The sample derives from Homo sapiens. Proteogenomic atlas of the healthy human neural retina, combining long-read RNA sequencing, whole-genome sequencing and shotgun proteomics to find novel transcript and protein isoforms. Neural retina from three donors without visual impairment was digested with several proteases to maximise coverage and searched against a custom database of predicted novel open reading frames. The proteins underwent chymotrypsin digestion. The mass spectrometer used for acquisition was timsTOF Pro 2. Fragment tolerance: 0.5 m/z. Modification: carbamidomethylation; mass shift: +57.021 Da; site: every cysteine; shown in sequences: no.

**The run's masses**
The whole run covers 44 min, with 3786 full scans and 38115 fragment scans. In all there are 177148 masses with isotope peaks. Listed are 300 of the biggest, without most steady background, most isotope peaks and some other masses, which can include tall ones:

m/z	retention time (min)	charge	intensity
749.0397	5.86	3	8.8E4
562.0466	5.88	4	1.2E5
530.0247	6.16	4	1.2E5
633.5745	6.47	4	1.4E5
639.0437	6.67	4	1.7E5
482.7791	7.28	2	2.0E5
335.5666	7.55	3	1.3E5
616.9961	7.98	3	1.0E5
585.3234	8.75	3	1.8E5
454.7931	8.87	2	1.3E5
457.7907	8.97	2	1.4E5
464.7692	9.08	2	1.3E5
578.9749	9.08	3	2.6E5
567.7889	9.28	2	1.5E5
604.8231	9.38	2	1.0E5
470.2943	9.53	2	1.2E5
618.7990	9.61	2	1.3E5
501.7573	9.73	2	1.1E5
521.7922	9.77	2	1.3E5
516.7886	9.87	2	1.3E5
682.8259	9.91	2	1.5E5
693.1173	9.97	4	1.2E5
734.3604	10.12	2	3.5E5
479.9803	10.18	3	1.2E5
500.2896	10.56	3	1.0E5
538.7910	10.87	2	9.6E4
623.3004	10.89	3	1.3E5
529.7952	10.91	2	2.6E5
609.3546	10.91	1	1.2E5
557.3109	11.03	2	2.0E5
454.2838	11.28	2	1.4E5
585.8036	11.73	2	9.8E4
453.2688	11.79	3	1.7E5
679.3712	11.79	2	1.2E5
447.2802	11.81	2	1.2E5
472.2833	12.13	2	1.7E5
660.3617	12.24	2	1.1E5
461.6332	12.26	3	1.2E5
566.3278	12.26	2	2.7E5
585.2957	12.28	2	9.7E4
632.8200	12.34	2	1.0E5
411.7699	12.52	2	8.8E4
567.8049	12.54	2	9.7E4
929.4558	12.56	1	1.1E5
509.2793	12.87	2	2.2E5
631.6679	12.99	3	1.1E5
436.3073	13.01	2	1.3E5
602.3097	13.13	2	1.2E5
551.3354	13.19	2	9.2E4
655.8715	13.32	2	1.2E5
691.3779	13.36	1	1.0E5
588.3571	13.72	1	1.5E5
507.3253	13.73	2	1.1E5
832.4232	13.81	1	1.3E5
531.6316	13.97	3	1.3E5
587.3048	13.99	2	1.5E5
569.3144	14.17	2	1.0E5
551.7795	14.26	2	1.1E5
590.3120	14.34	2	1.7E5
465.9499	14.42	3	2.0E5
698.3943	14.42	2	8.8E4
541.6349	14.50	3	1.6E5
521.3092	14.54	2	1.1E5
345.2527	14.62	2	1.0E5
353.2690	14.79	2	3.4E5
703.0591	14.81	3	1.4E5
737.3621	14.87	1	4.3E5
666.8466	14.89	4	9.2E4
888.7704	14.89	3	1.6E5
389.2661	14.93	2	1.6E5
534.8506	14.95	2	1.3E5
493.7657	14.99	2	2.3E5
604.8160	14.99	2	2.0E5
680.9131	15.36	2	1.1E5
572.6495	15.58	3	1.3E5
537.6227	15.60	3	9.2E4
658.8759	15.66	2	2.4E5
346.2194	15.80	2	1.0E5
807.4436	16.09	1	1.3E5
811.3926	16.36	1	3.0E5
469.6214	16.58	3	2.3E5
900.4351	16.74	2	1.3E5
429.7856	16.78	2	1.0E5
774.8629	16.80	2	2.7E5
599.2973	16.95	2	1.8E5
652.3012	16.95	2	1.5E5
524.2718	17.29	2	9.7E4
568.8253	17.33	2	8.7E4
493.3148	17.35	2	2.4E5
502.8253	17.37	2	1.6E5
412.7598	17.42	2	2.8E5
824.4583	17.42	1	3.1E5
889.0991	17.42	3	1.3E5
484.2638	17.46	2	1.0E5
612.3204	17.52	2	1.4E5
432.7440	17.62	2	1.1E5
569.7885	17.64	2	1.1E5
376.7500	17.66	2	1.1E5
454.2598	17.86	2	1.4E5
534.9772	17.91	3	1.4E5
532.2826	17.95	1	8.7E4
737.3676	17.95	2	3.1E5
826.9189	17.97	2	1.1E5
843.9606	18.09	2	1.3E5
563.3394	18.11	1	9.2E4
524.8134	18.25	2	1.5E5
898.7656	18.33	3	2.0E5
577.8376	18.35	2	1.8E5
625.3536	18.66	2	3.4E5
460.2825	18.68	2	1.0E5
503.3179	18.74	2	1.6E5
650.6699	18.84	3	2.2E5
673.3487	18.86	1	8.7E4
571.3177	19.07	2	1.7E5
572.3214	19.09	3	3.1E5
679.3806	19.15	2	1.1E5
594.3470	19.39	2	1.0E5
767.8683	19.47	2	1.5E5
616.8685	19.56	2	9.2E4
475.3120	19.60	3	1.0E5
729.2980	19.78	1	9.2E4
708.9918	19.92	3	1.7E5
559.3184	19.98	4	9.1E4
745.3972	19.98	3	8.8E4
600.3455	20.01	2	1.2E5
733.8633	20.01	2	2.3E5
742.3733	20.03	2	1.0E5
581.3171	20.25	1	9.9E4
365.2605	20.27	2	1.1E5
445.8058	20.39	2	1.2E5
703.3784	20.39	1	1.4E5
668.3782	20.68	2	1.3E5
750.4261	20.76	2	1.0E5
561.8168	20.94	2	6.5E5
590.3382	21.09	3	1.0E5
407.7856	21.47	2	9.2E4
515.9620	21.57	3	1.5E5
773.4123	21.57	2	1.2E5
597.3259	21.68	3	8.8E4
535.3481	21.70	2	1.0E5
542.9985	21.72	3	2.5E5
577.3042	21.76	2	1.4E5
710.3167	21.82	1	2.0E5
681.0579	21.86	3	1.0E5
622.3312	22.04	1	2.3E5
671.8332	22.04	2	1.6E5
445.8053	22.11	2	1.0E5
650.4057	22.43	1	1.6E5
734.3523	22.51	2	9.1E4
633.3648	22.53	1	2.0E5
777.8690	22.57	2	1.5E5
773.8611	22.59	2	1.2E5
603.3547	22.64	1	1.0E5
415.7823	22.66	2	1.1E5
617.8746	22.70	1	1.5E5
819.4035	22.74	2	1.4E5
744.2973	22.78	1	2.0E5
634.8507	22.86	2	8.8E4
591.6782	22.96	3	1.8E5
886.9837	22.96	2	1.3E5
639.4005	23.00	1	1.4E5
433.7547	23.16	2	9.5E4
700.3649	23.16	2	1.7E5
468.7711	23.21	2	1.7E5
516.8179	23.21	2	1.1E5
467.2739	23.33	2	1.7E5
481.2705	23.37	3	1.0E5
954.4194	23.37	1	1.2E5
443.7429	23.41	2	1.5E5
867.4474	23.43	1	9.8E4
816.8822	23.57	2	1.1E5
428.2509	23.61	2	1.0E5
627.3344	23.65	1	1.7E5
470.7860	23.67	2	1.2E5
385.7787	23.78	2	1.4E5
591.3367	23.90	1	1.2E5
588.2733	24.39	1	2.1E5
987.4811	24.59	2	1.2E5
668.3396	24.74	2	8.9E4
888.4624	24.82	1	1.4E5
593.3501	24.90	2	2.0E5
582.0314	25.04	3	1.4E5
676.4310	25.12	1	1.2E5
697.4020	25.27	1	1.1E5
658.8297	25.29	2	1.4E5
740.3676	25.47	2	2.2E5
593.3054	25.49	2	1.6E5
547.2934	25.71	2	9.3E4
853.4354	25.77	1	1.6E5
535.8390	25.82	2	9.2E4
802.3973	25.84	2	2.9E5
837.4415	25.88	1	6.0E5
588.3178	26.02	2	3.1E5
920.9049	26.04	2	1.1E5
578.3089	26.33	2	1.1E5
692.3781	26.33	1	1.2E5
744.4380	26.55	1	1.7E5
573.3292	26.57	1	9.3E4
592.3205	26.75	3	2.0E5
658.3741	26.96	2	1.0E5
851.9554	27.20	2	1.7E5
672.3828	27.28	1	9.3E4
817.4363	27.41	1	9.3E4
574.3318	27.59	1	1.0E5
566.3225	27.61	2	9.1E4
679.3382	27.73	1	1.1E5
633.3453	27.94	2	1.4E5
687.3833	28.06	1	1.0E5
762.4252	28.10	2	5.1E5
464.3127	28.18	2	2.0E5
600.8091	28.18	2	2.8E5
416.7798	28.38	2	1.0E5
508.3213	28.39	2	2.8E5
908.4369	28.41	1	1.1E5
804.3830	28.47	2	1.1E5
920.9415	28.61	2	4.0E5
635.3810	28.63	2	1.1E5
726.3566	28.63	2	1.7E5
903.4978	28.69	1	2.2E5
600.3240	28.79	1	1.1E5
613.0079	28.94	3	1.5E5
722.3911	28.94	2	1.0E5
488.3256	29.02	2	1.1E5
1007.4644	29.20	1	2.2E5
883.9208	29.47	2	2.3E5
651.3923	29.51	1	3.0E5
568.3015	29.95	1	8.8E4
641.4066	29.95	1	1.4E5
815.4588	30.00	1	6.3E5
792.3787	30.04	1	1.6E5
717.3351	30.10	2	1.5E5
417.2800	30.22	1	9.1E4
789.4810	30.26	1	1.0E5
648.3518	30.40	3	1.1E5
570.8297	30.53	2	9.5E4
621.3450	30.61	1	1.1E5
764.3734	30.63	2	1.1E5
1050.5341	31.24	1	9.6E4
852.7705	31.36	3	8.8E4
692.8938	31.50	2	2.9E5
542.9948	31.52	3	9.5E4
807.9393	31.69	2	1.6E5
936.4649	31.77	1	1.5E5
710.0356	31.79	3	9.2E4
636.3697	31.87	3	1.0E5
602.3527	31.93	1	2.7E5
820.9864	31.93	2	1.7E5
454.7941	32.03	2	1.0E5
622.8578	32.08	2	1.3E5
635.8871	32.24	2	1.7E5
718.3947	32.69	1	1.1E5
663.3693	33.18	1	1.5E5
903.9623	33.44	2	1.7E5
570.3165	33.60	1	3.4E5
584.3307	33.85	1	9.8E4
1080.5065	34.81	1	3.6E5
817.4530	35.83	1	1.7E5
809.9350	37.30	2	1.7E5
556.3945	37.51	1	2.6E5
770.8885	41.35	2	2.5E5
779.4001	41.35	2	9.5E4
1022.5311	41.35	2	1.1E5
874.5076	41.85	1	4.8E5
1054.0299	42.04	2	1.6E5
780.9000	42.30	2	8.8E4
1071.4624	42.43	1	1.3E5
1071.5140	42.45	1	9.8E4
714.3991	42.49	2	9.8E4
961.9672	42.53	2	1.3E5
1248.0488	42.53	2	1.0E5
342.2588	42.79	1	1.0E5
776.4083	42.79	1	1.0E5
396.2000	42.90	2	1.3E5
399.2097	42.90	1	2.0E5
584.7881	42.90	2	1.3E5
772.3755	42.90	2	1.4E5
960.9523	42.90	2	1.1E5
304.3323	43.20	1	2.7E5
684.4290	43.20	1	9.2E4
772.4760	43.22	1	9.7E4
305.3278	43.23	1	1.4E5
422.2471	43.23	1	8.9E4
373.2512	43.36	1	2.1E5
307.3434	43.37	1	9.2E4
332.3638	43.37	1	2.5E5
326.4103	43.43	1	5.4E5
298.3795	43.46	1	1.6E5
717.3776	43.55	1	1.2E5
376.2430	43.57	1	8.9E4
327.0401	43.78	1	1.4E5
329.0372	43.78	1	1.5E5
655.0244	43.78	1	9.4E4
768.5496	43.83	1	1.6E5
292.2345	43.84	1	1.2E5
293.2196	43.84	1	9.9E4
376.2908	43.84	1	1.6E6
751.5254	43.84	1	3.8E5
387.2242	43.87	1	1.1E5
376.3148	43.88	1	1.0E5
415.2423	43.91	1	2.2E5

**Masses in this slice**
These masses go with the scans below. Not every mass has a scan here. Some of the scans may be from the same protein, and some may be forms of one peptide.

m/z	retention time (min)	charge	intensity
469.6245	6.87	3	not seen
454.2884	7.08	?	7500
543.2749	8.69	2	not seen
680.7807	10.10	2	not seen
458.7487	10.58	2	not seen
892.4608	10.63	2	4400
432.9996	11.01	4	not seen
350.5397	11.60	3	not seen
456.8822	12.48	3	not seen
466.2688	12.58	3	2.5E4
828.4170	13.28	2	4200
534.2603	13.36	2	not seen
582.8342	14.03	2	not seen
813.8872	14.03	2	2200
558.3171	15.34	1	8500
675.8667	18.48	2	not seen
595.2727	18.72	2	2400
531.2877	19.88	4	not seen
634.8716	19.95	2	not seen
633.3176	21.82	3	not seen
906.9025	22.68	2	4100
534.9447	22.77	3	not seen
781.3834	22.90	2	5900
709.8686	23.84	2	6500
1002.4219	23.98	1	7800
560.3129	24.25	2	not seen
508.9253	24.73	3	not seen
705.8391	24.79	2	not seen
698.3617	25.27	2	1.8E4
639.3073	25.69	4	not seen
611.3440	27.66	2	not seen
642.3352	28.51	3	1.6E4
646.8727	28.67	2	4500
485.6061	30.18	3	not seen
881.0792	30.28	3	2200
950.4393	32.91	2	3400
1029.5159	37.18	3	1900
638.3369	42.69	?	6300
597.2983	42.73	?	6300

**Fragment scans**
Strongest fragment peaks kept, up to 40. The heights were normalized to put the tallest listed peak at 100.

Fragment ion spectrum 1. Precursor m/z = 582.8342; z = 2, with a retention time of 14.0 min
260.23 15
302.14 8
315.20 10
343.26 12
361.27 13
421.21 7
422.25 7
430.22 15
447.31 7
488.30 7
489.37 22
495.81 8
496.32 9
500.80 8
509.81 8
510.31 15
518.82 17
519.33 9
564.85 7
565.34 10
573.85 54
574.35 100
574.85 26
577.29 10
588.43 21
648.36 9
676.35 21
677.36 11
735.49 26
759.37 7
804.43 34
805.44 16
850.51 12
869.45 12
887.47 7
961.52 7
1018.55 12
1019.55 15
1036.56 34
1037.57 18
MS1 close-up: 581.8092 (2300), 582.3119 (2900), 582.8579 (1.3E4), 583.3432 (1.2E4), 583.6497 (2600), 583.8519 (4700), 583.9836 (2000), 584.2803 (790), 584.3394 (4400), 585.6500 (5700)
Leading candidate: KGEDFVKTLK, probable, 90%
Source protein: Malate dehydrogenase, mitochondrial (MDH2, P40926)
Annotated peaks: 260.23 -> y2 +LK; 361.27 -> y3 +T; 489.37 -> y4 +K; 588.43 -> y5 +V; 735.49 -> y6 +F; 850.51 -> y7 +D; 1036.56 -> y9 +GE; 518.82 -> y9(2+); 315.20 -> b3 +KGE; 430.22 -> b4 +D; 577.29 -> b5 +F; 676.35 -> b6 +V; 804.43 -> b7 +K; 1018.55 -> b9 +TL; 343.26 -> y3-18; 961.52 -> y8-18; 1019.55 -> y9-17; 887.47 -> b8-18; 648.36 -> a6; 509.81 -> b9(2+) or y9-18(2+); 573.85 -> precursor-18(2+); 677.36 -> b6 iso1; 805.44 -> b7 iso1; 1037.57 -> y9 iso1

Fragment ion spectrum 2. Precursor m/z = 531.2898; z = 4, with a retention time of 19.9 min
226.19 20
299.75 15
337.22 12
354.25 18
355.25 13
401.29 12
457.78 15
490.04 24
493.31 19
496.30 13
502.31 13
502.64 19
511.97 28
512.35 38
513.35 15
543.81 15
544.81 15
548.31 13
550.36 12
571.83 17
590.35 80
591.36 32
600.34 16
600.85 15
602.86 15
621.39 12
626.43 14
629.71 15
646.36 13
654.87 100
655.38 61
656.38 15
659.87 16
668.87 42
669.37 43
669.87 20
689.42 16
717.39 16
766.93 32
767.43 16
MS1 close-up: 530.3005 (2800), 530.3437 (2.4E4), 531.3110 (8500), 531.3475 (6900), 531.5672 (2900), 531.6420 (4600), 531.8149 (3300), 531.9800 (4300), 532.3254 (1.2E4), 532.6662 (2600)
Leading candidate: NLRKISSDLDGHPVPKQAF, confident, 99%
Source protein: Transketolase (TKT, P29401)
Annotated peaks: 493.31 -> y4; 590.35 -> y5 +P; 689.42 -> y6 +V; 548.31 -> y10(2+); 512.35 -> b4; 457.78 -> b8(2+); 571.83 -> b10(2+) +LD; 600.34 -> b11(2+) +G; 668.87 -> b12(2+) +H; 717.39 -> b13(2+) +P; 766.93 -> b14(2+) +V; 659.87 -> b12-18(2+); 513.35 -> b4 iso1; 591.36 -> y5 iso1

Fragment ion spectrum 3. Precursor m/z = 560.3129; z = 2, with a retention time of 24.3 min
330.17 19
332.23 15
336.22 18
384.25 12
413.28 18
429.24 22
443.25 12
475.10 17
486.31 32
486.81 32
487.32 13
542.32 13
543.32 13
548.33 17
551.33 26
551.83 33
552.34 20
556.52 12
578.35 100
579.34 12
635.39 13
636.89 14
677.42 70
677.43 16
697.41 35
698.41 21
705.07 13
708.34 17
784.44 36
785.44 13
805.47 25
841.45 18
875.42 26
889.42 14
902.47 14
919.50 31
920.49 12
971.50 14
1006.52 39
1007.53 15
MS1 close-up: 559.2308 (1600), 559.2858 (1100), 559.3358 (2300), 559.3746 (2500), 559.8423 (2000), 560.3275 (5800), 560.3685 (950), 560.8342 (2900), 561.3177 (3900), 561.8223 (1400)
Leading candidate: no reliable match

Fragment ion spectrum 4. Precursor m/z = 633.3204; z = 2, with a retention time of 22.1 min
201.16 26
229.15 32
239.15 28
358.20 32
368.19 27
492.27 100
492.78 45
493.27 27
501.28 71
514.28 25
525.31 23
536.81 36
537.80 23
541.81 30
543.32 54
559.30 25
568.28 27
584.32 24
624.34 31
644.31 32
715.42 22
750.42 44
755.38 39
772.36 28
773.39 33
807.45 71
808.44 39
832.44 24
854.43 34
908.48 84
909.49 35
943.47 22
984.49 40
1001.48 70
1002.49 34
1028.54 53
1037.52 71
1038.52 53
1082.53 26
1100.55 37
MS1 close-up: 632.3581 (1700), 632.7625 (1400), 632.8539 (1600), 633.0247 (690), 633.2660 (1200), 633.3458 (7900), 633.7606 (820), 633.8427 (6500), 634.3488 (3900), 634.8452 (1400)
Leading candidate: DIETGQQKTVF, confident, 99%
Source protein: Guanine nucleotide-binding protein G(I)/G(S)/G(T) subunit beta-3 (GNB3, P16520)
Annotated peaks: 750.42 -> y6; 807.45 -> y7 +G; 908.48 -> y8 +T; 1037.52 -> y9 +E; 229.15 -> b2 +DI; 358.20 -> b3 +E; 644.31 -> b6 +TGQ; 772.36 -> b7 +Q; 1001.48 -> b9 +KT; 501.28 -> b9(2+); 1100.55 -> b10 +V; 755.38 -> b7-17; 984.49 -> b9-17; 1082.53 -> b10-18; 541.81 -> b10-18(2+); 201.16 -> a2; 624.34 -> precursor-18(2+); 808.44 -> y7 iso1; 909.49 -> y8 iso1; 1002.49 -> b9 iso1; 1038.52 -> y9 iso1

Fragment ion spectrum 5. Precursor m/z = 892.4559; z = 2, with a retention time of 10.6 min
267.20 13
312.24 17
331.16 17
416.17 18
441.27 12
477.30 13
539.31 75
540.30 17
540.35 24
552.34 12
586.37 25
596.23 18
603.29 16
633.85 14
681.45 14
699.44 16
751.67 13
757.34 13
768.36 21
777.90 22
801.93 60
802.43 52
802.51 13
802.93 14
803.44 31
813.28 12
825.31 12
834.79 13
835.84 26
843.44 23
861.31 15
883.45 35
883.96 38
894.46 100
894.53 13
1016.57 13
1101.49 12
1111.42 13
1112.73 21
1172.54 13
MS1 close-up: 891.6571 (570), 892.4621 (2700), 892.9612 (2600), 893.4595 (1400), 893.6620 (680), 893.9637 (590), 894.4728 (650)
Leading candidate: KTVEKITSEGGDGATKY, probable, 90%
Source protein: Neurofilament medium polypeptide (NEFM, P07197)
Annotated peaks: 539.31 -> y5; 768.36 -> y8 +GGD; 777.90 -> y15(2+); 586.37 -> b5; 699.44 -> b6 +I; 1016.57 -> b9 +TSE; 801.93 -> b16(2+); 312.24 -> b3-17; 441.27 -> b4-17; 681.45 -> b6-18; 1112.73 -> b11-18; 883.45 -> precursor-18(2+); 540.30 -> y5 iso1

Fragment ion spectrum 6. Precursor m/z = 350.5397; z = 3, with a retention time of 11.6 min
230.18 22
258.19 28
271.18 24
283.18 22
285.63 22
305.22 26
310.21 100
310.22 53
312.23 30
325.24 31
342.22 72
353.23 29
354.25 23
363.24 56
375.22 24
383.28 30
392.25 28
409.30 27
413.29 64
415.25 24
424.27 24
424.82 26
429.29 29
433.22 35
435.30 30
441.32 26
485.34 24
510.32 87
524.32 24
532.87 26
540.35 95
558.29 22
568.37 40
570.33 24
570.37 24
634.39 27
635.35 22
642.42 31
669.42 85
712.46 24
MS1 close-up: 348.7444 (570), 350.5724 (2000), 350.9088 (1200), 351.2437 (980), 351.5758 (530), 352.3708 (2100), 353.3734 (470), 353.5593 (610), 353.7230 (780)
Leading candidate: ANRVVVTKY, probable, 90%
Source protein: Splicing factor U2AF 65 kDa subunit (U2AF2, P26368)
Annotated peaks: 310.21 -> y2 +KY; 510.32 -> y4 +VT; 305.22 -> y5(2+) +V; 433.22 -> y7(2+) +RV; 342.22 -> b3 +ANR; 441.32 -> b4 +V; 540.35 -> b5 +V

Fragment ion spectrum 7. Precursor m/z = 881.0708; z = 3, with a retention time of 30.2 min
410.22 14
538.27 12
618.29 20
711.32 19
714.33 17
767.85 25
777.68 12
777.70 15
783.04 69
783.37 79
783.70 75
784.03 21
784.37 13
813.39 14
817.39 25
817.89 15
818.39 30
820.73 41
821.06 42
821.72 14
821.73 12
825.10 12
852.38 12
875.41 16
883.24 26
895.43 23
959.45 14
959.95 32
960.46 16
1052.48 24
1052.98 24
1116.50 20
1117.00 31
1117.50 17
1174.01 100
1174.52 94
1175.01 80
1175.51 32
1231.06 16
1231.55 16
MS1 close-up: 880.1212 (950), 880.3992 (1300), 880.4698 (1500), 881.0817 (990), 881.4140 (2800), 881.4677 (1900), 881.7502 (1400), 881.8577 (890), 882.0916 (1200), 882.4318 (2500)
Leading candidate: SAGGRDEGNYLDDALVRQDAQDLY, probable, 90%
Source protein: Annexin A4 (ANXA4, P09525)
Annotated peaks: 410.22 -> y3 +DLY; 538.27 -> y4 +Q; 852.38 -> y7 +QDA; 818.39 -> y14(2+); 618.29 -> b12(2+); 711.32 -> b14(2+) +DA; 767.85 -> b15(2+) +L; 817.39 -> b16(2+) +V; 895.43 -> b17(2+) +R; 959.95 -> b18(2+) +Q; 1052.48 -> b20(2+) +DA; 1117.00 -> b21(2+) +Q; 1174.01 -> b22(2+) +D; 783.37 -> b22(3+); 1231.06 -> b23(2+) +L; 821.06 -> b23(3+); 875.41 -> precursor-18(3+)

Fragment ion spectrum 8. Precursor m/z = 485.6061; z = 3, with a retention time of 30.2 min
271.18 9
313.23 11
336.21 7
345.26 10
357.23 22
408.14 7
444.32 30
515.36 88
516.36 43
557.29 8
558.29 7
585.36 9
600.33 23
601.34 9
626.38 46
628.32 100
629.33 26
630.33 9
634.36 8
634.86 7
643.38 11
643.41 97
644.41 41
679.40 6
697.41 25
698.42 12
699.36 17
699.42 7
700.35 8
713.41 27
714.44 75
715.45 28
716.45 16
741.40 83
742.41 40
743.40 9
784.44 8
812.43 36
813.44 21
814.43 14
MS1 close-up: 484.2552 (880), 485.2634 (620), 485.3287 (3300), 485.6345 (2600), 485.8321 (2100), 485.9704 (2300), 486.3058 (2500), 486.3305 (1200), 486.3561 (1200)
Leading candidate: GIDRDAIAQAVRGL, confident, 99%
Source protein: Transketolase (TKT, P29401)
Annotated peaks: 345.26 -> y3 +RGL; 444.32 -> y4 +V; 515.36 -> y5 +A; 643.41 -> y6 +Q; 714.44 -> y7 +A; 585.36 -> y11(2+); 699.36 -> y13(2+) +ID; 557.29 -> b5; 628.32 -> b6 +A; 741.40 -> b7 +I; 812.43 -> b8 +A; 626.38 -> y6-17; 697.41 -> y7-17; 600.33 -> a6; 629.33 -> b6 iso1; 644.41 -> y6 iso1; 698.42 -> y7-17 iso1; 715.45 -> y7 iso1; 742.41 -> b7 iso1; 813.44 -> b8 iso1

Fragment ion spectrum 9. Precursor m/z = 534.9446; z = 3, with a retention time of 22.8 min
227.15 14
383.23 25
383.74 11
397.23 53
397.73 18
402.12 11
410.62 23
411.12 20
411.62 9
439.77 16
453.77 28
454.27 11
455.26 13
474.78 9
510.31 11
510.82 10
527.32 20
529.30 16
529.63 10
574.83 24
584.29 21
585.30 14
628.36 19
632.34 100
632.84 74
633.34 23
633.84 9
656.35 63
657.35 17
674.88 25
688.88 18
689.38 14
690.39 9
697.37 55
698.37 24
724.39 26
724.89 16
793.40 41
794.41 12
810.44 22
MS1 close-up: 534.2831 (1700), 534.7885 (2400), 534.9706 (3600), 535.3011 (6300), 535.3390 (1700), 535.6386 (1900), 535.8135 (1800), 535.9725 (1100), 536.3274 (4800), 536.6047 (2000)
Leading candidate: RLEQEHLLEDIAH, probable, 90%
Annotated peaks: 227.15 -> y2 +AH; 455.26 -> y4 +DI; 584.29 -> y5 +E; 697.37 -> y6 +L; 810.44 -> y7 +L; 527.32 -> b4; 656.35 -> b5 +E; 793.40 -> b6 +H; 397.23 -> b6(2+); 453.77 -> b7(2+) +L; 574.83 -> b9(2+) +LE; 632.34 -> b10(2+) +D; 688.88 -> b11(2+) +I; 628.36 -> a5; 510.31 -> b8(2+) or b4-17; 529.30 -> precursor-18(3+); 657.35 -> b5 iso1; 698.37 -> y6 iso1; 794.41 -> b6 iso1

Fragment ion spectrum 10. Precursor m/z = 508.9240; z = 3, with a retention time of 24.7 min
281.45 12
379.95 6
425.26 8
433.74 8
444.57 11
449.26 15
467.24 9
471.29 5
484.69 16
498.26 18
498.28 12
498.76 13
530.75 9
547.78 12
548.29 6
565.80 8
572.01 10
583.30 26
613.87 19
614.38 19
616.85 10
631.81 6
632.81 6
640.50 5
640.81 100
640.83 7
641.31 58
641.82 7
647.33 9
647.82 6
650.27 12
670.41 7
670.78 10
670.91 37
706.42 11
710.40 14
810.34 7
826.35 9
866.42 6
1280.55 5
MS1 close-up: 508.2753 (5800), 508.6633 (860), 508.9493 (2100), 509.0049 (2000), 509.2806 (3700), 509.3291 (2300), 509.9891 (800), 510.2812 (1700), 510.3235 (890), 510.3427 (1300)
Leading candidate: LRSNHEEEVADLL, confident, 99%
Source protein: Neurofilament medium polypeptide (NEFM, P07197)
Annotated peaks: 706.42 -> y12(2+); 471.29 -> b4; 866.42 -> b7 +HEE; 433.74 -> b7(2+); 498.26 -> b8(2+) +E; 547.78 -> b9(2+) +V; 583.30 -> b10(2+) +A; 1280.55 -> b11 +D; 640.81 -> b11(2+); 631.81 -> b11-18(2+)

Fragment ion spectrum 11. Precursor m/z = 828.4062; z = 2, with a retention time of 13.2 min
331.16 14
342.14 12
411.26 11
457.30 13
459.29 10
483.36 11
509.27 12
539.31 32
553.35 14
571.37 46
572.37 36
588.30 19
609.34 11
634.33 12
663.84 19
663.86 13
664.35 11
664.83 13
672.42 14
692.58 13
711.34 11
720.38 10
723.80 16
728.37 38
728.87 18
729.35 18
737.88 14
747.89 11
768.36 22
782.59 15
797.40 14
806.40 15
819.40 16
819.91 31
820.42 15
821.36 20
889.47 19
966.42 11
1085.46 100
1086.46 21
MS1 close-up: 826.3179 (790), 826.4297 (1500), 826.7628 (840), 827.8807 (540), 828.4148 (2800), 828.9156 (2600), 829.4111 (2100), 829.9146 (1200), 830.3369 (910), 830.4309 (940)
Relative to scan 5, the neutral mass is about 128.10 Da lighter. Shared peaks include scan 5's y5 and y8. Shifted by that mass: scan 5's b6 to 571.37 (b5 here).
Leading candidate: TVEKITSEGGDGATKY, confident, 99%
Source protein: Neurofilament medium polypeptide (NEFM, P07197)
Annotated peaks: 411.26 -> y3 +TKY; 539.31 -> y5 +GA; 711.34 -> y7 +GD; 768.36 -> y8 +G; 1085.46 -> y11 +TSE; 663.84 -> y13(2+) +KI; 728.37 -> y14(2+) +E; 571.37 -> b5; 672.42 -> b6 +T; 966.42 -> y10-18; 553.35 -> b5-18; 819.40 -> precursor-18(2+); 1086.46 -> y11 iso1

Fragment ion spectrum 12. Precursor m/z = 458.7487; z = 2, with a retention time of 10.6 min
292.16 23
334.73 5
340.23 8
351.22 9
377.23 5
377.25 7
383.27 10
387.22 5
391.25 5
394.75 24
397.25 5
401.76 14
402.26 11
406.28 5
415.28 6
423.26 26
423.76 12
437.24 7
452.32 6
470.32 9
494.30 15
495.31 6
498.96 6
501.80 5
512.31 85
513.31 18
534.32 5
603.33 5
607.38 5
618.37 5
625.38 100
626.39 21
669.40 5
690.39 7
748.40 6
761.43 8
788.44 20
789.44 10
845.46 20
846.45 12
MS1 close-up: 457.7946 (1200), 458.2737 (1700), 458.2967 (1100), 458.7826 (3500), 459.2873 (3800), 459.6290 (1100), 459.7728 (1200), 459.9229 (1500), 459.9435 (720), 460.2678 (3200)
Leading candidate: AGYIEKVH, confident, 99%
Source protein: Neurofilament medium polypeptide (NEFM, P07197)
Annotated peaks: 383.27 -> y3 +KVH; 512.31 -> y4 +E; 625.38 -> y5 +I; 788.44 -> y6 +Y; 394.75 -> y6(2+); 845.46 -> y7 +G; 423.26 -> y7(2+); 292.16 -> b3 +AGY; 534.32 -> b5 +IE; 761.43 -> b7 +KV; 494.30 -> y4-18; 607.38 -> y5-18; 387.22 -> b4-18; 377.25 -> a4; 513.31 -> y4 iso1; 626.39 -> y5 iso1; 789.44 -> y6 iso1; 846.45 -> y7 iso1

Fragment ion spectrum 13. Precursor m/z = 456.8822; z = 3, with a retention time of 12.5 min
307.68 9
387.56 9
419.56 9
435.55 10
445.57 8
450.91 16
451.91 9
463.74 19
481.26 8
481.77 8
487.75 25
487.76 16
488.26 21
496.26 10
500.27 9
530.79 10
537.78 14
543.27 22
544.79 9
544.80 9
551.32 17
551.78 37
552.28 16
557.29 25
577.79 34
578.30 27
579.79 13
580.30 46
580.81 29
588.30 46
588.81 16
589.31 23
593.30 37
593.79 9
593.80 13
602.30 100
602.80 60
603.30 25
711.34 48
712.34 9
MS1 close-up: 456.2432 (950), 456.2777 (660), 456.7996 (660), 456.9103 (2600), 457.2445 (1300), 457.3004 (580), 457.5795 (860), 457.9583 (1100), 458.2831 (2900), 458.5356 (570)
Leading candidate: DVREGTCRQTF, confident, 99%
Source protein: Guanine nucleotide-binding protein G(I)/G(S)/G(T) subunit beta-3 (GNB3, P16520)
Annotated peaks: 551.32 -> y4; 711.34 -> y5 +C; 435.55 -> y7(2+) +GT; 577.79 -> y9(2+) +RE; 500.27 -> b4; 557.29 -> b5 +G; 487.75 -> b8(2+) +TCR; 551.78 -> b9(2+) +Q; 602.30 -> b10(2+) +T; 593.30 -> b10-18(2+); 712.34 -> y5 iso1

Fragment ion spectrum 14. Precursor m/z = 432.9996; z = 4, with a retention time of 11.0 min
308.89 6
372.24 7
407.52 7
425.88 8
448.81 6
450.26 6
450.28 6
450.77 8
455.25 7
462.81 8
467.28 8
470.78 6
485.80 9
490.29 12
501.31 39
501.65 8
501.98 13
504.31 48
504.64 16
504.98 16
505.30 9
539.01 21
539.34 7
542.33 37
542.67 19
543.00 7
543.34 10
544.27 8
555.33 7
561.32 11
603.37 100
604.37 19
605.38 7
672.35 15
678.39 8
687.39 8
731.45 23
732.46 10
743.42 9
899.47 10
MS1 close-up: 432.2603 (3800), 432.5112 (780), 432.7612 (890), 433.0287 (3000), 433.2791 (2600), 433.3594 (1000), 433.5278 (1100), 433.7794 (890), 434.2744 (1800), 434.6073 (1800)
Leading candidate: NLKSREGNVKVSREL, confident, 99%
Source protein: Guanine nucleotide-binding protein G(I)/G(S)/G(T) subunit beta-3 (GNB3, P16520)
Annotated peaks: 504.31 -> y4; 603.37 -> y5 +V; 731.45 -> y6 +K; 501.31 -> y9(2+) +GNV; 687.39 -> y12(2+) +SRE; 539.01 -> y14(3+) +LK; 899.47 -> b8; 450.26 -> b8(2+); 678.39 -> y12-18(2+); 604.37 -> y5 iso1; 732.46 -> y6 iso1

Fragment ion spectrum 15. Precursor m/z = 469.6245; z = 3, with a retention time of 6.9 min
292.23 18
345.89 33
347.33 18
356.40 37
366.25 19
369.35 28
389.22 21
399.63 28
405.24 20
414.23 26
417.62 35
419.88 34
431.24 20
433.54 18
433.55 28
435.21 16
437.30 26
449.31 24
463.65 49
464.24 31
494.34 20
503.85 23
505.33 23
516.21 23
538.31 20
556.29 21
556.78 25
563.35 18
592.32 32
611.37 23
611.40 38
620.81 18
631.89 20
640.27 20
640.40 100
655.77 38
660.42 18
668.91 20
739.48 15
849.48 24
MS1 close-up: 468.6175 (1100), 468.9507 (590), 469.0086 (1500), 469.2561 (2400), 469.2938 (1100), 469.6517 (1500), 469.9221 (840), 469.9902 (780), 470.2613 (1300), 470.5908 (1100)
Leading candidate: no peptide assigned

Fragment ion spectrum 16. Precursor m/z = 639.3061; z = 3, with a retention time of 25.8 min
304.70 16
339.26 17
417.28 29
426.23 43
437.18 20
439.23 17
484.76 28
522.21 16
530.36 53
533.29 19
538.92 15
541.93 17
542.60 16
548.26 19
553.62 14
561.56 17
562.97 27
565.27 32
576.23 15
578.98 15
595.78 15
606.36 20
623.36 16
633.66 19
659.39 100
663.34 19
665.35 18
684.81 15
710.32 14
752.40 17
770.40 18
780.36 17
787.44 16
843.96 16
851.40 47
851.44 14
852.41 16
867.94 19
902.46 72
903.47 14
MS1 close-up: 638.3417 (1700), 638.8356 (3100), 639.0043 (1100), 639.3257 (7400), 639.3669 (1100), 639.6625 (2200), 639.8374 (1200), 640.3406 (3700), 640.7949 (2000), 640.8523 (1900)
Leading candidate: ASHAQLGDAYDQEIREL, confident, 99%
Source protein: Neurofilament medium polypeptide (NEFM, P07197)
Annotated peaks: 417.28 -> y3 +REL; 530.36 -> y4 +I; 659.39 -> y5 +E; 787.44 -> y6 +Q; 902.46 -> y7 +D; 533.29 -> y8(2+) +Y; 304.70 -> b6(2+); 665.35 -> b7 +G; 780.36 -> b8 +D; 851.40 -> b9 +A; 426.23 -> b9(2+); 565.27 -> b11(2+) +YD; 770.40 -> y6-17; 684.81 -> b13-18(2+); 633.66 -> precursor-18(3+); 903.47 -> y7 iso1

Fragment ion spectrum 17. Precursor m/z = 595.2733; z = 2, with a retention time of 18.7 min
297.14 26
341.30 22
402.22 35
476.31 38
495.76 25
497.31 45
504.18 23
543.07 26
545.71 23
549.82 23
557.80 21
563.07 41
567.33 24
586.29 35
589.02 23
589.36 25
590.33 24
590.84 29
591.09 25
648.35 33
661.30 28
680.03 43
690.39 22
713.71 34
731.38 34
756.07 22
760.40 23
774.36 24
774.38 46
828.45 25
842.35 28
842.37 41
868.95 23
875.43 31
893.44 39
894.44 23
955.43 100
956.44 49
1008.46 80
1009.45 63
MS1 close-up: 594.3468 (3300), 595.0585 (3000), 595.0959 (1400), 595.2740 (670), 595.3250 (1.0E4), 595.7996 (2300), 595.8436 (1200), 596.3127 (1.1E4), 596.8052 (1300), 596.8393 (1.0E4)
Leading candidate: SFIKGDTSGDY, confident, 98%
Source protein: Annexin A4 (ANXA4, P09525)
Annotated peaks: 297.14 -> y2 +DY; 842.37 -> y8; 955.43 -> y9 +I; 476.31 -> b4; 648.35 -> b6 +GD; 893.44 -> b9 +TSG; 1008.46 -> b10 +D; 731.38 -> b7-18; 875.43 -> b9-18; 586.29 -> precursor-18(2+); 894.44 -> b9 iso1; 956.44 -> y9 iso1; 1009.45 -> b10 iso1

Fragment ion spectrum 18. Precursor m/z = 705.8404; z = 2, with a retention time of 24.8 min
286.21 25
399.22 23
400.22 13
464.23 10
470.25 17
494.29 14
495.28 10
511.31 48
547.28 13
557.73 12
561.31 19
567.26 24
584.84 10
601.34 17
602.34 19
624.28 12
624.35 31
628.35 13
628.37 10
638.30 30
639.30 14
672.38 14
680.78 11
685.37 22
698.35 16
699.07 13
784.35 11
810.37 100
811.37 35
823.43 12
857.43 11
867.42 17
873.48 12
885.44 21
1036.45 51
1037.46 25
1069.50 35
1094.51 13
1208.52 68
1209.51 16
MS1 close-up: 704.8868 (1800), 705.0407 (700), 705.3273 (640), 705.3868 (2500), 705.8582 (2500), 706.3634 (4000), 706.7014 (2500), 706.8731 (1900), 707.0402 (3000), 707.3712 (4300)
Leading candidate: ATPPQEDAPSVDIA, probable, 90%
Source protein: Transketolase (TKT, P29401)
Annotated peaks: 601.34 -> y6; 672.38 -> y7 +A; 495.28 -> b5; 624.35 -> b6 +E; 810.37 -> b8 +DA; 1208.52 -> b12; 399.22 -> y4-18; 811.37 -> b8 iso1; 1209.51 -> b12 iso1

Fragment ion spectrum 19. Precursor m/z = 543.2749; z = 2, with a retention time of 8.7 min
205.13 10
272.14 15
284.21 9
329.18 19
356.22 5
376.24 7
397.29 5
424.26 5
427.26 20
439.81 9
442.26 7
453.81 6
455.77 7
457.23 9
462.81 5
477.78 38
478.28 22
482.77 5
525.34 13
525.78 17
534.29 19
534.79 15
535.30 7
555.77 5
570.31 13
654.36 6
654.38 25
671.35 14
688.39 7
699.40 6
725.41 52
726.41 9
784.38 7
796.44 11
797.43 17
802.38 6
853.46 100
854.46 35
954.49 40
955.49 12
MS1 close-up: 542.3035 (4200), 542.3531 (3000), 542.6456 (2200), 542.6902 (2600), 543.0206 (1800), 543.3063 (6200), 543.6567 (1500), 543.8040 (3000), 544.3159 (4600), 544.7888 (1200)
Leading candidate: MTGAAEQIKH, confident, 99%
Source protein: Translationally-controlled tumor protein (TPT1, P13693) (or a close relative)
Annotated peaks: 284.21 -> y2 +KH; 397.29 -> y3 +I; 525.34 -> y4 +Q; 654.38 -> y5 +E; 725.41 -> y6 +A; 796.44 -> y7 +A; 853.46 -> y8 +G; 427.26 -> y8(2+); 954.49 -> y9 +T; 477.78 -> y9(2+); 802.38 -> b8; 272.14 -> b3-18; 671.35 -> b7-18; 784.38 -> b8-18; 205.13 -> a2; 534.29 -> precursor-18(2+); 726.41 -> y6 iso1; 854.46 -> y8 iso1; 955.49 -> y9 iso1

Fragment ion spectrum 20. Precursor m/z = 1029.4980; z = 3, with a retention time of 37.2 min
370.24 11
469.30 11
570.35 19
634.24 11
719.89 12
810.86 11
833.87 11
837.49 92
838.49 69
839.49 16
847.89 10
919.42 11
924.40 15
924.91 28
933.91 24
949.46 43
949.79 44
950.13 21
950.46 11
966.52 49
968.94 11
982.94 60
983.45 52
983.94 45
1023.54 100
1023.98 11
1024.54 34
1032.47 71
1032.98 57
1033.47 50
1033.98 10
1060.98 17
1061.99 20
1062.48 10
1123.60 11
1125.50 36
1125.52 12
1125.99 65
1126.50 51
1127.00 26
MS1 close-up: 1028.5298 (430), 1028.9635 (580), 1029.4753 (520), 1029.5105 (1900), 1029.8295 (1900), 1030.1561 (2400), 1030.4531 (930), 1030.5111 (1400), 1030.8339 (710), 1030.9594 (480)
Leading candidate: TVEDHYYEGGIGEAVSSAVVGEPGITVTHL, probable, 90%
Source protein: Transketolase (TKT, P29401)
Annotated peaks: 370.24 -> y3 +THL; 469.30 -> y4 +V; 570.35 -> y5 +T; 837.49 -> y8 +PGI; 966.52 -> y9 +E; 1023.54 -> y10 +G; 968.94 -> y20(2+); 810.86 -> b15(2+); 982.94 -> b19(2+); 1032.47 -> b20(2+) +V; 1060.98 -> b21(2+) +G; 1125.99 -> b22(2+) +E; 924.40 -> b18-18(2+)

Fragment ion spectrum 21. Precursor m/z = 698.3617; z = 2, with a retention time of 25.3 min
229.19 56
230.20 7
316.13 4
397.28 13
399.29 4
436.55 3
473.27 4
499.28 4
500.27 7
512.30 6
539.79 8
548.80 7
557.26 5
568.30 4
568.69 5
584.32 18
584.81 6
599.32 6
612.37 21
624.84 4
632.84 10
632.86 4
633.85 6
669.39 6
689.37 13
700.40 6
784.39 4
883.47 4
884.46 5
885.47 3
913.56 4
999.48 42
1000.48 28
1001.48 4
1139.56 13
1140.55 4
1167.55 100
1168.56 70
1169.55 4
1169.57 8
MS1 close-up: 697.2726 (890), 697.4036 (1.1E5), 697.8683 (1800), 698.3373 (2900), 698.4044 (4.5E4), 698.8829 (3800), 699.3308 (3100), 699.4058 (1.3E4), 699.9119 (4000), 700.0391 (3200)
Leading candidate: DINRLGQSDPAPL, confident, 99%
Source protein: Transketolase (TKT, P29401)
Annotated peaks: 229.19 -> y2 +PL; 397.28 -> y4 +PA; 512.30 -> y5 +D; 599.32 -> y6 +S; 784.39 -> y8 +GQ; 499.28 -> b4; 612.37 -> b5 +L; 669.39 -> b6 +G; 884.46 -> b8 +QS; 999.48 -> b9 +D; 500.27 -> b9(2+); 548.80 -> b10(2+) +P; 632.84 -> b12(2+) +AP; 1139.56 -> a11; 584.32 -> a5 or y11(2+); 1167.55 -> y11 or b11; 689.37 -> precursor-18(2+); 885.47 -> b8 iso1; 1000.48 -> b9 iso1

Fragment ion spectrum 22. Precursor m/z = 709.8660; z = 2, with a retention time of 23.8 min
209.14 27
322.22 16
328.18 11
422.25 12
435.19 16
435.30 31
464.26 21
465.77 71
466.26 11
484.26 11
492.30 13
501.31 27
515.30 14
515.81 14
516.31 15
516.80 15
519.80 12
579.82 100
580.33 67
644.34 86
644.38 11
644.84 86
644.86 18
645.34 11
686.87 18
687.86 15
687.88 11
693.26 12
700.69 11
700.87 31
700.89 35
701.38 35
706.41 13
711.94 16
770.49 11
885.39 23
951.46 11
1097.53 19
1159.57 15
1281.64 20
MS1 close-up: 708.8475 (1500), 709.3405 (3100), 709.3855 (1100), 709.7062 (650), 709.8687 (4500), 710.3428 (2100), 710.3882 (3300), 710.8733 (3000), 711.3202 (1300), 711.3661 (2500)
Leading candidate: HAIIVDGHSVEEL, confident, 99%
Source protein: Transketolase (TKT, P29401)
Annotated peaks: 770.49 -> y7; 885.39 -> y8 +D; 1097.53 -> y10 +IV; 1281.64 -> y12 +AI; 209.14 -> b2 +HA; 322.22 -> b3 +I; 435.30 -> b4 +I; 706.41 -> b7 +VDG; 422.25 -> b8(2+) +H; 465.77 -> b9(2+) +S; 515.30 -> b10(2+) +V; 579.82 -> b11(2+) +E; 644.34 -> b12(2+) +E; 516.31 -> b5-18; 700.89 -> precursor-18(2+)

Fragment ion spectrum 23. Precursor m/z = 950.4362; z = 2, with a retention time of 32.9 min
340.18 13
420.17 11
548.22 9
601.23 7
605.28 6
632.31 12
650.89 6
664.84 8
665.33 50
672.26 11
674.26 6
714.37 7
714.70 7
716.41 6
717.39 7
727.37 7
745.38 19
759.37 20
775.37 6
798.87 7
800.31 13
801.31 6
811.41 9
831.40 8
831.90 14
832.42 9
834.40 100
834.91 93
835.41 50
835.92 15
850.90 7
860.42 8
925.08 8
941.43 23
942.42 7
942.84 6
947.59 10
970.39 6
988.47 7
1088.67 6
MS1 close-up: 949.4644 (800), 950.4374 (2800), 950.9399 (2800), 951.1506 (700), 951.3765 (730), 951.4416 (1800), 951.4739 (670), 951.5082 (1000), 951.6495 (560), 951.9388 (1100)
Leading candidate: TDVATGSLGQGLGAACGMAY, probable, 90%
Source protein: Transketolase (TKT, P29401)
Annotated peaks: 601.23 -> y5; 672.26 -> y6 +A; 800.31 -> y8 +GA; 632.31 -> b7; 745.38 -> b8 +L; 727.37 -> b8-18; 717.39 -> a8; 941.43 -> precursor-18(2+); 801.31 -> y8 iso1

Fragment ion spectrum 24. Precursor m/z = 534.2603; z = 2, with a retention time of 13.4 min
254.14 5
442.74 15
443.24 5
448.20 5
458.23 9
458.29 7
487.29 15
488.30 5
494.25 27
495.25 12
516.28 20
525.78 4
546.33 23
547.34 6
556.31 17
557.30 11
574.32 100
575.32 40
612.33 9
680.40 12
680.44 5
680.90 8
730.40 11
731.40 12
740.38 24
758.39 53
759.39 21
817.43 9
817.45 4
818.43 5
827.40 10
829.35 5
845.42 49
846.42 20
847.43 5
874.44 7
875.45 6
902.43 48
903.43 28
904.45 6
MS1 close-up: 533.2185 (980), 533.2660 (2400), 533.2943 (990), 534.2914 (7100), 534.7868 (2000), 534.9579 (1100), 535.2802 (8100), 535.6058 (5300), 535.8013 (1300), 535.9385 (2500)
Leading candidate: SRVSGSPSSGF, confident, 99%
Source protein: Neurofilament medium polypeptide (NEFM, P07197)
Annotated peaks: 494.25 -> y5; 487.29 -> b5; 574.32 -> b6 +S; 758.39 -> b8 +PS; 845.42 -> b9 +S; 902.43 -> b10 +G; 556.31 -> b6-18; 740.38 -> b8-18; 827.40 -> b9-18; 546.33 -> a6; 730.40 -> a8; 817.43 -> a9; 874.44 -> a10; 488.30 -> b5 iso1; 575.32 -> b6 iso1; 759.39 -> b8 iso1; 846.42 -> b9 iso1; 903.43 -> b10 iso1

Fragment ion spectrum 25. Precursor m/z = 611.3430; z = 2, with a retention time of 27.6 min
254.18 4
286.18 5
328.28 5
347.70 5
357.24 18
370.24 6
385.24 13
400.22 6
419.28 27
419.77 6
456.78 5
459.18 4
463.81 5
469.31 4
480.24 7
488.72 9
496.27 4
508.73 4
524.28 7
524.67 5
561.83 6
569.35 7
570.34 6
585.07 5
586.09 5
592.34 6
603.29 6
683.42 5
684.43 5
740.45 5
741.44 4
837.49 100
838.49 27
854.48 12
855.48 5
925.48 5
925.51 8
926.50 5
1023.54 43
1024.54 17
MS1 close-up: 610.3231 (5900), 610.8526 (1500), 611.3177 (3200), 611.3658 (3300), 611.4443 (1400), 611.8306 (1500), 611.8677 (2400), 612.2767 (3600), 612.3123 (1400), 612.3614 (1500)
Relative to scan 20, this peptide measures about 1864.80 Da lighter. Shared peaks include that scan's y3, y4, y5, y8 and y10.
Leading candidate: VVGEPGITVTHL, confident, 99%
Source protein: Transketolase (TKT, P29401)
Annotated peaks: 370.24 -> y3 +THL; 469.31 -> y4 +V; 570.34 -> y5 +T; 683.42 -> y6 +I; 740.45 -> y7 +G; 837.49 -> y8 +P; 419.28 -> y8(2+); 1023.54 -> y10 +GE; 561.83 -> y11(2+) +V; 385.24 -> b4; 357.24 -> a4; 925.51 -> a10; 838.49 -> y8 iso1; 1024.54 -> y10 iso1

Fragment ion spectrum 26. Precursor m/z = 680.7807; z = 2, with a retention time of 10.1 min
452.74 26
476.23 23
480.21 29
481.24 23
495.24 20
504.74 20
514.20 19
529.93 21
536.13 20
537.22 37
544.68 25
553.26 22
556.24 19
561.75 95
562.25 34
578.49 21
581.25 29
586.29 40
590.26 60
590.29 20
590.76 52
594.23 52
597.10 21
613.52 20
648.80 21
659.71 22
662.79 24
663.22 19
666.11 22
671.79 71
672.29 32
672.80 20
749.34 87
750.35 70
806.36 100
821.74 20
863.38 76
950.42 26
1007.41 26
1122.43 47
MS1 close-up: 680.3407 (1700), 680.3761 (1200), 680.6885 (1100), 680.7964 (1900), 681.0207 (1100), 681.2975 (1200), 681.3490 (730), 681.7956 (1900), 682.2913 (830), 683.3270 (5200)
Leading candidate: GGSRGGGGYGGSGDGY, confident, 99%
Source protein: Heterogeneous nuclear ribonucleoprotein A1 (HNRNPA1, P09651) (or a close relative)
Annotated peaks: 586.29 -> b8; 749.34 -> b9 +Y; 806.36 -> b10 +G; 863.38 -> b11 +G; 950.42 -> b12 +S; 1007.41 -> b13 +G; 1122.43 -> b14 +D; 561.75 -> b14(2+); 590.26 -> b15(2+) +G; 480.21 -> y5-18; 537.22 -> y6-18; 594.23 -> y7-18; 671.79 -> precursor-18(2+)

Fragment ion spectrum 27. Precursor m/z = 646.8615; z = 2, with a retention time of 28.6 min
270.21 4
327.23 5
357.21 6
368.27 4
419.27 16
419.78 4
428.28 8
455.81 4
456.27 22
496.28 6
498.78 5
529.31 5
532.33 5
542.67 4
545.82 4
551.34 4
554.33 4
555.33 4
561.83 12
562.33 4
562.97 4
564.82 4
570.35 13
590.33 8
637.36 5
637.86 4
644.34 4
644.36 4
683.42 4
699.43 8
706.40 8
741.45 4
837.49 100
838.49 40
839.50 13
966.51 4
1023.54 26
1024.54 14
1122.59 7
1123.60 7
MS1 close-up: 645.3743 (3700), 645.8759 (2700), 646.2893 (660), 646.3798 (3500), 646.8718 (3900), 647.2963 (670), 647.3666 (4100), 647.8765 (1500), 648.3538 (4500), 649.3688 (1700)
Relative to scan 25, the neutral mass is about 71.04 Da heavier. Recurring here: that scan's y5, y6, y8, y8(2+), y10 and y11(2+). Moved by the same mass: that scan's b4 to 456.27 (b5 here).
Leading candidate: AVVGEPGITVTHL, confident, 99%
Source protein: Transketolase (TKT, P29401)
Annotated peaks: 570.35 -> y5; 683.42 -> y6 +I; 837.49 -> y8 +PG; 419.27 -> y8(2+); 966.51 -> y9 +E; 1023.54 -> y10 +G; 1122.59 -> y11 +V; 561.83 -> y11(2+); 270.21 -> b3 +AVV; 327.23 -> b4 +G; 456.27 -> b5 +E; 706.40 -> b8-17; 428.28 -> a5; 637.86 -> precursor-18(2+); 838.49 -> y8 iso1

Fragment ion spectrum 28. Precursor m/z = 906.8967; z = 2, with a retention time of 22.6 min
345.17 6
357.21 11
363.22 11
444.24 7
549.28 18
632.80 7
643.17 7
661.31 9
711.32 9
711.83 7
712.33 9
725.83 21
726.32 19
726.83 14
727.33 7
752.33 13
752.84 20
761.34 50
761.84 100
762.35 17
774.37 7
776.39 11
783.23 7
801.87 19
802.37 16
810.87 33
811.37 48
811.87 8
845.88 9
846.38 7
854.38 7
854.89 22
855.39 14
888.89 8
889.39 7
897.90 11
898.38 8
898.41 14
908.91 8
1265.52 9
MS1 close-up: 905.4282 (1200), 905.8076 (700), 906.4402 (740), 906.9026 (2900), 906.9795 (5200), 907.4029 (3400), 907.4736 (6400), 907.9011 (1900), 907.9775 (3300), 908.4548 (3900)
Leading candidate: TVEDHYYEGGIGEAVSS, probable, 90%
Source protein: Transketolase (TKT, P29401)
Annotated peaks: 363.22 -> y4; 549.28 -> y6 +GE; 776.39 -> y9 +GGI; 632.80 -> b11(2+); 661.31 -> b12(2+) +G; 725.83 -> b13(2+) +E; 761.34 -> b14(2+) +A; 810.87 -> b15(2+) +V; 854.38 -> b16(2+) +S; 345.17 -> y4-18; 897.90 -> precursor-18(2+)

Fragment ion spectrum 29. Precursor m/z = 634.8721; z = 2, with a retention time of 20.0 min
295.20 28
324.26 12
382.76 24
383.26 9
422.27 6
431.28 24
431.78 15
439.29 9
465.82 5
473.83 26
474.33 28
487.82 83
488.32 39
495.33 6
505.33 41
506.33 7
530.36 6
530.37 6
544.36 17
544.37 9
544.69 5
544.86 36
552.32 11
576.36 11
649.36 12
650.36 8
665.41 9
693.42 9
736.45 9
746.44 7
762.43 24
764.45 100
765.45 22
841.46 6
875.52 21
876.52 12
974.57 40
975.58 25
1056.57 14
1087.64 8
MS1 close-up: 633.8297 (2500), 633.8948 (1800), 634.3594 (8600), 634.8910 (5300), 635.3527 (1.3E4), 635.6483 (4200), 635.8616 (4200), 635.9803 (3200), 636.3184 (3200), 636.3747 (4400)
Leading candidate: VLSKGHAAPILY, confident, 99%
Source protein: Transketolase (TKT, P29401)
Annotated peaks: 295.20 -> y2 +LY; 505.33 -> y4 +PI; 576.36 -> y5 +A; 841.46 -> y8 +GHA; 1056.57 -> y10 +SK; 693.42 -> b7; 764.45 -> b8 +A; 382.76 -> b8(2+); 431.28 -> b9(2+) +P; 974.57 -> b10 +I; 487.82 -> b10(2+); 1087.64 -> b11 +L; 544.36 -> b11(2+); 746.44 -> b8-18; 422.27 -> b9-18(2+); 665.41 -> a7; 736.45 -> a8; 506.33 -> y4 iso1; 765.45 -> b8 iso1; 975.58 -> b10 iso1

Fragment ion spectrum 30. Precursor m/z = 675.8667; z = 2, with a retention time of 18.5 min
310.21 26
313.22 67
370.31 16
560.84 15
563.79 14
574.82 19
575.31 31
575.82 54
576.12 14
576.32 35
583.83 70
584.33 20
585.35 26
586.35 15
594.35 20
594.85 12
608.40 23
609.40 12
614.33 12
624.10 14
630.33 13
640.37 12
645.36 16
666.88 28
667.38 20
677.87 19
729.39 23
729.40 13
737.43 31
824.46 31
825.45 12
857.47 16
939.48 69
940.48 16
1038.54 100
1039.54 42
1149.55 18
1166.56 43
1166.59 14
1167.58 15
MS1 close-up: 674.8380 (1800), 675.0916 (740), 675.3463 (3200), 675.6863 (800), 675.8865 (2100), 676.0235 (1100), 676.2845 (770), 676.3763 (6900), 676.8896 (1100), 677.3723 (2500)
Leading candidate: AIQVDSEGKIKY, confident, 99%
Source protein: SNW domain-containing protein 1 (SNW1, Q13573)
Annotated peaks: 310.21 -> y2 +KY; 608.40 -> y5 +GKI; 737.43 -> y6 +E; 824.46 -> y7 +S; 939.48 -> y8 +D; 1038.54 -> y9 +V; 1166.56 -> y10 +Q; 583.83 -> y10(2+); 640.37 -> y11(2+) +I; 313.22 -> b3 +AIQ; 614.33 -> b6 +VDS; 585.35 -> b11(2+); 1149.55 -> y10-17; 574.82 -> y10-18(2+); 666.88 -> precursor-18(2+); 825.45 -> y7 iso1; 940.48 -> y8 iso1; 1039.54 -> y9 iso1

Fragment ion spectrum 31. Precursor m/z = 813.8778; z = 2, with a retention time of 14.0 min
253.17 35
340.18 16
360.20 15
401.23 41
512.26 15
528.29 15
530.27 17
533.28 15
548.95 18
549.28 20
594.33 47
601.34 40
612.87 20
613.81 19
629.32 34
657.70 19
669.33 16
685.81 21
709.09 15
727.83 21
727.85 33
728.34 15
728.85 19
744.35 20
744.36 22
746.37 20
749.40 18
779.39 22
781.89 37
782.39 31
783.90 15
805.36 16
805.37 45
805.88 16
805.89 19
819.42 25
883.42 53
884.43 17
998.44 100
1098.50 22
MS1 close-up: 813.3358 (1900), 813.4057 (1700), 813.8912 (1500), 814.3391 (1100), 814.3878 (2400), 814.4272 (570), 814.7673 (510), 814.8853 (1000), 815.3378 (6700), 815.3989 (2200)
Leading candidate: ATVEEVDAAM[Oxidation]NARPH, confident, 99%
Source protein: Heterogeneous nuclear ribonucleoprotein A1 (HNRNPA1, P09651) (or a close relative)
Annotated peaks: 253.17 -> y2 +PH; 594.33 -> y5 +NAR; 883.42 -> y8 +AAM[Oxidation]; 998.44 -> y9 +D; 549.28 -> y10(2+) +V; 727.85 -> y13(2+) +VEE; 401.23 -> b4; 530.27 -> b5 +E; 629.32 -> b6 +V; 744.36 -> b7 +D; 669.33 -> y12-18(2+); 512.26 -> b5-18; 601.34 -> a6; 805.37 -> precursor-18(2+); 884.43 -> y8 iso1

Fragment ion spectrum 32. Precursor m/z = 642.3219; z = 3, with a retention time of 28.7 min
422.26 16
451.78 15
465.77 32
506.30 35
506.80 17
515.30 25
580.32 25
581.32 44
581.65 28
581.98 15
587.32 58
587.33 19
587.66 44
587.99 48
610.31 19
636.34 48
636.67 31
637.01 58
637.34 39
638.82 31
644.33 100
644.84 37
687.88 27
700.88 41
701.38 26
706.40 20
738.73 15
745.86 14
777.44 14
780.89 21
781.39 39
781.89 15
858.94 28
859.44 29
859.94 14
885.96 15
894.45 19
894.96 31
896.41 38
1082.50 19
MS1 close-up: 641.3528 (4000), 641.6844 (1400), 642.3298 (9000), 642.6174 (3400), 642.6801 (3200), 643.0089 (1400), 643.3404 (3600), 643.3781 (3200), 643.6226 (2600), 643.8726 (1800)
Compared with scan 22, the neutral mass is about 506.23 Da heavier. Shared peaks include that scan's b7, b8(2+), b9(2+), b10(2+) and b12(2+).
Leading candidate: HAIIVDGHSVEELCKAF, confident, 99%
Source protein: Transketolase (TKT, P29401)
Annotated peaks: 896.41 -> y7; 1082.50 -> y9 +SV; 610.31 -> y10(2+) +H; 638.82 -> y11(2+) +G; 745.86 -> y13(2+) +VD; 858.94 -> y15(2+) +II; 894.45 -> y16(2+) +A; 706.40 -> b7; 422.26 -> b8(2+) +H; 465.77 -> b9(2+) +S; 515.30 -> b10(2+) +V; 644.33 -> b12(2+) +EE; 700.88 -> b13(2+) +L; 780.89 -> b14(2+) +C; 587.32 -> b16(3+) +KA; 636.34 -> precursor-18(3+)

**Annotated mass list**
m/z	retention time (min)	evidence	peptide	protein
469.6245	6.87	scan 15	unassigned	-
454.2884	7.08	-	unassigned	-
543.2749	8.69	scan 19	MTGAAEQIKH	TPT1 (or a close relative)
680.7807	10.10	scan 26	GGSRGGGGYGGSGDGY	HNRNPA1 (or a close relative)
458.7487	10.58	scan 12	AGYIEKVH	NEFM
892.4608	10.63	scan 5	KTVEKITSEGGDGATKY	NEFM
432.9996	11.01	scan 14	NLKSREGNVKVSREL	GNB3
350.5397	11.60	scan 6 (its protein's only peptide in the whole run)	ANRVVVTKY	U2AF2 (rests on one peptide)
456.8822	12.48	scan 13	DVREGTCRQTF	GNB3
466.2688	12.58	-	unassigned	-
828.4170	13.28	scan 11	TVEKITSEGGDGATKY	NEFM
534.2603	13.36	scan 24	SRVSGSPSSGF	NEFM
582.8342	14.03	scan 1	KGEDFVKTLK	MDH2
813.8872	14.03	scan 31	ATVEEVDAAM[Oxidation]NARPH	HNRNPA1 (or a close relative)
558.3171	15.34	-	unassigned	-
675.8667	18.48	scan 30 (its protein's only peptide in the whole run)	AIQVDSEGKIKY	SNW1 (rests on one peptide)
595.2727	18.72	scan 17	SFIKGDTSGDY	ANXA4
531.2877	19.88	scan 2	NLRKISSDLDGHPVPKQAF	TKT
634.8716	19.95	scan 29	VLSKGHAAPILY	TKT
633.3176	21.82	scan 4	DIETGQQKTVF	GNB3
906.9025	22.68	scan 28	TVEDHYYEGGIGEAVSS	TKT
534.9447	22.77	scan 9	RLEQEHLLEDIAH	-
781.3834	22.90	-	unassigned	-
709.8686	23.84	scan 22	HAIIVDGHSVEEL	TKT
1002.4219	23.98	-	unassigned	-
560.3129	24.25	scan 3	unassigned	-
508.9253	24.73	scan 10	LRSNHEEEVADLL	NEFM
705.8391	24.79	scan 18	ATPPQEDAPSVDIA	TKT
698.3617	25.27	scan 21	DINRLGQSDPAPL	TKT
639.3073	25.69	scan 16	ASHAQLGDAYDQEIREL	NEFM
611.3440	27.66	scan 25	VVGEPGITVTHL	TKT
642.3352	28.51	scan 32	HAIIVDGHSVEELCKAF	TKT
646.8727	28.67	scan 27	AVVGEPGITVTHL	TKT
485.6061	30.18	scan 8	GIDRDAIAQAVRGL	TKT
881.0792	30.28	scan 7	SAGGRDEGNYLDDALVRQDAQDLY	ANXA4
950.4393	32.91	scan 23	TDVATGSLGQGLGAACGMAY	TKT
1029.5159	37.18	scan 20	TVEDHYYEGGIGEAVSSAVVGEPGITVTHL	TKT
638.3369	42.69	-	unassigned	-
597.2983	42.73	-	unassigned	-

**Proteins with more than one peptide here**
- Scans 2, 8, 18, 20, 21, 22, 23, 25, 27, 28, 29 and 32: 12 peptides of Transketolase (TKT, P29401). These scans cover residues 72-83, 99-137, 183-195, 212-228, 286-299, 558-587 and 606-619 of its 623 residues.
- Scans 4, 13 and 14: 3 peptides of Guanine nucleotide-binding protein G(I)/G(S)/G(T) subunit beta-3 (GNB3, P16520). These scans cover residues 125-139, 170-180 and 212-222 of its 340 residues.
- Scans 5, 10, 11, 12, 16 and 24: 6 peptides of Neurofilament medium polypeptide (NEFM, P07197). These scans cover residues 25-35, 113-120, 141-157, 234-246 and 856-872 of its 916 residues.
- Scans 7 and 17: 2 peptides of Annexin A4 (ANXA4, P09525). These scans cover residues 156-179 and 297-307 of its 319 residues.
- Scans 26 and 31: 2 peptides of Heterogeneous nuclear ribonucleoprotein A1 (HNRNPA1, P09651). These scans cover residues 63-77 and 229-244 of its 372 residues. Each could also come from a close relative.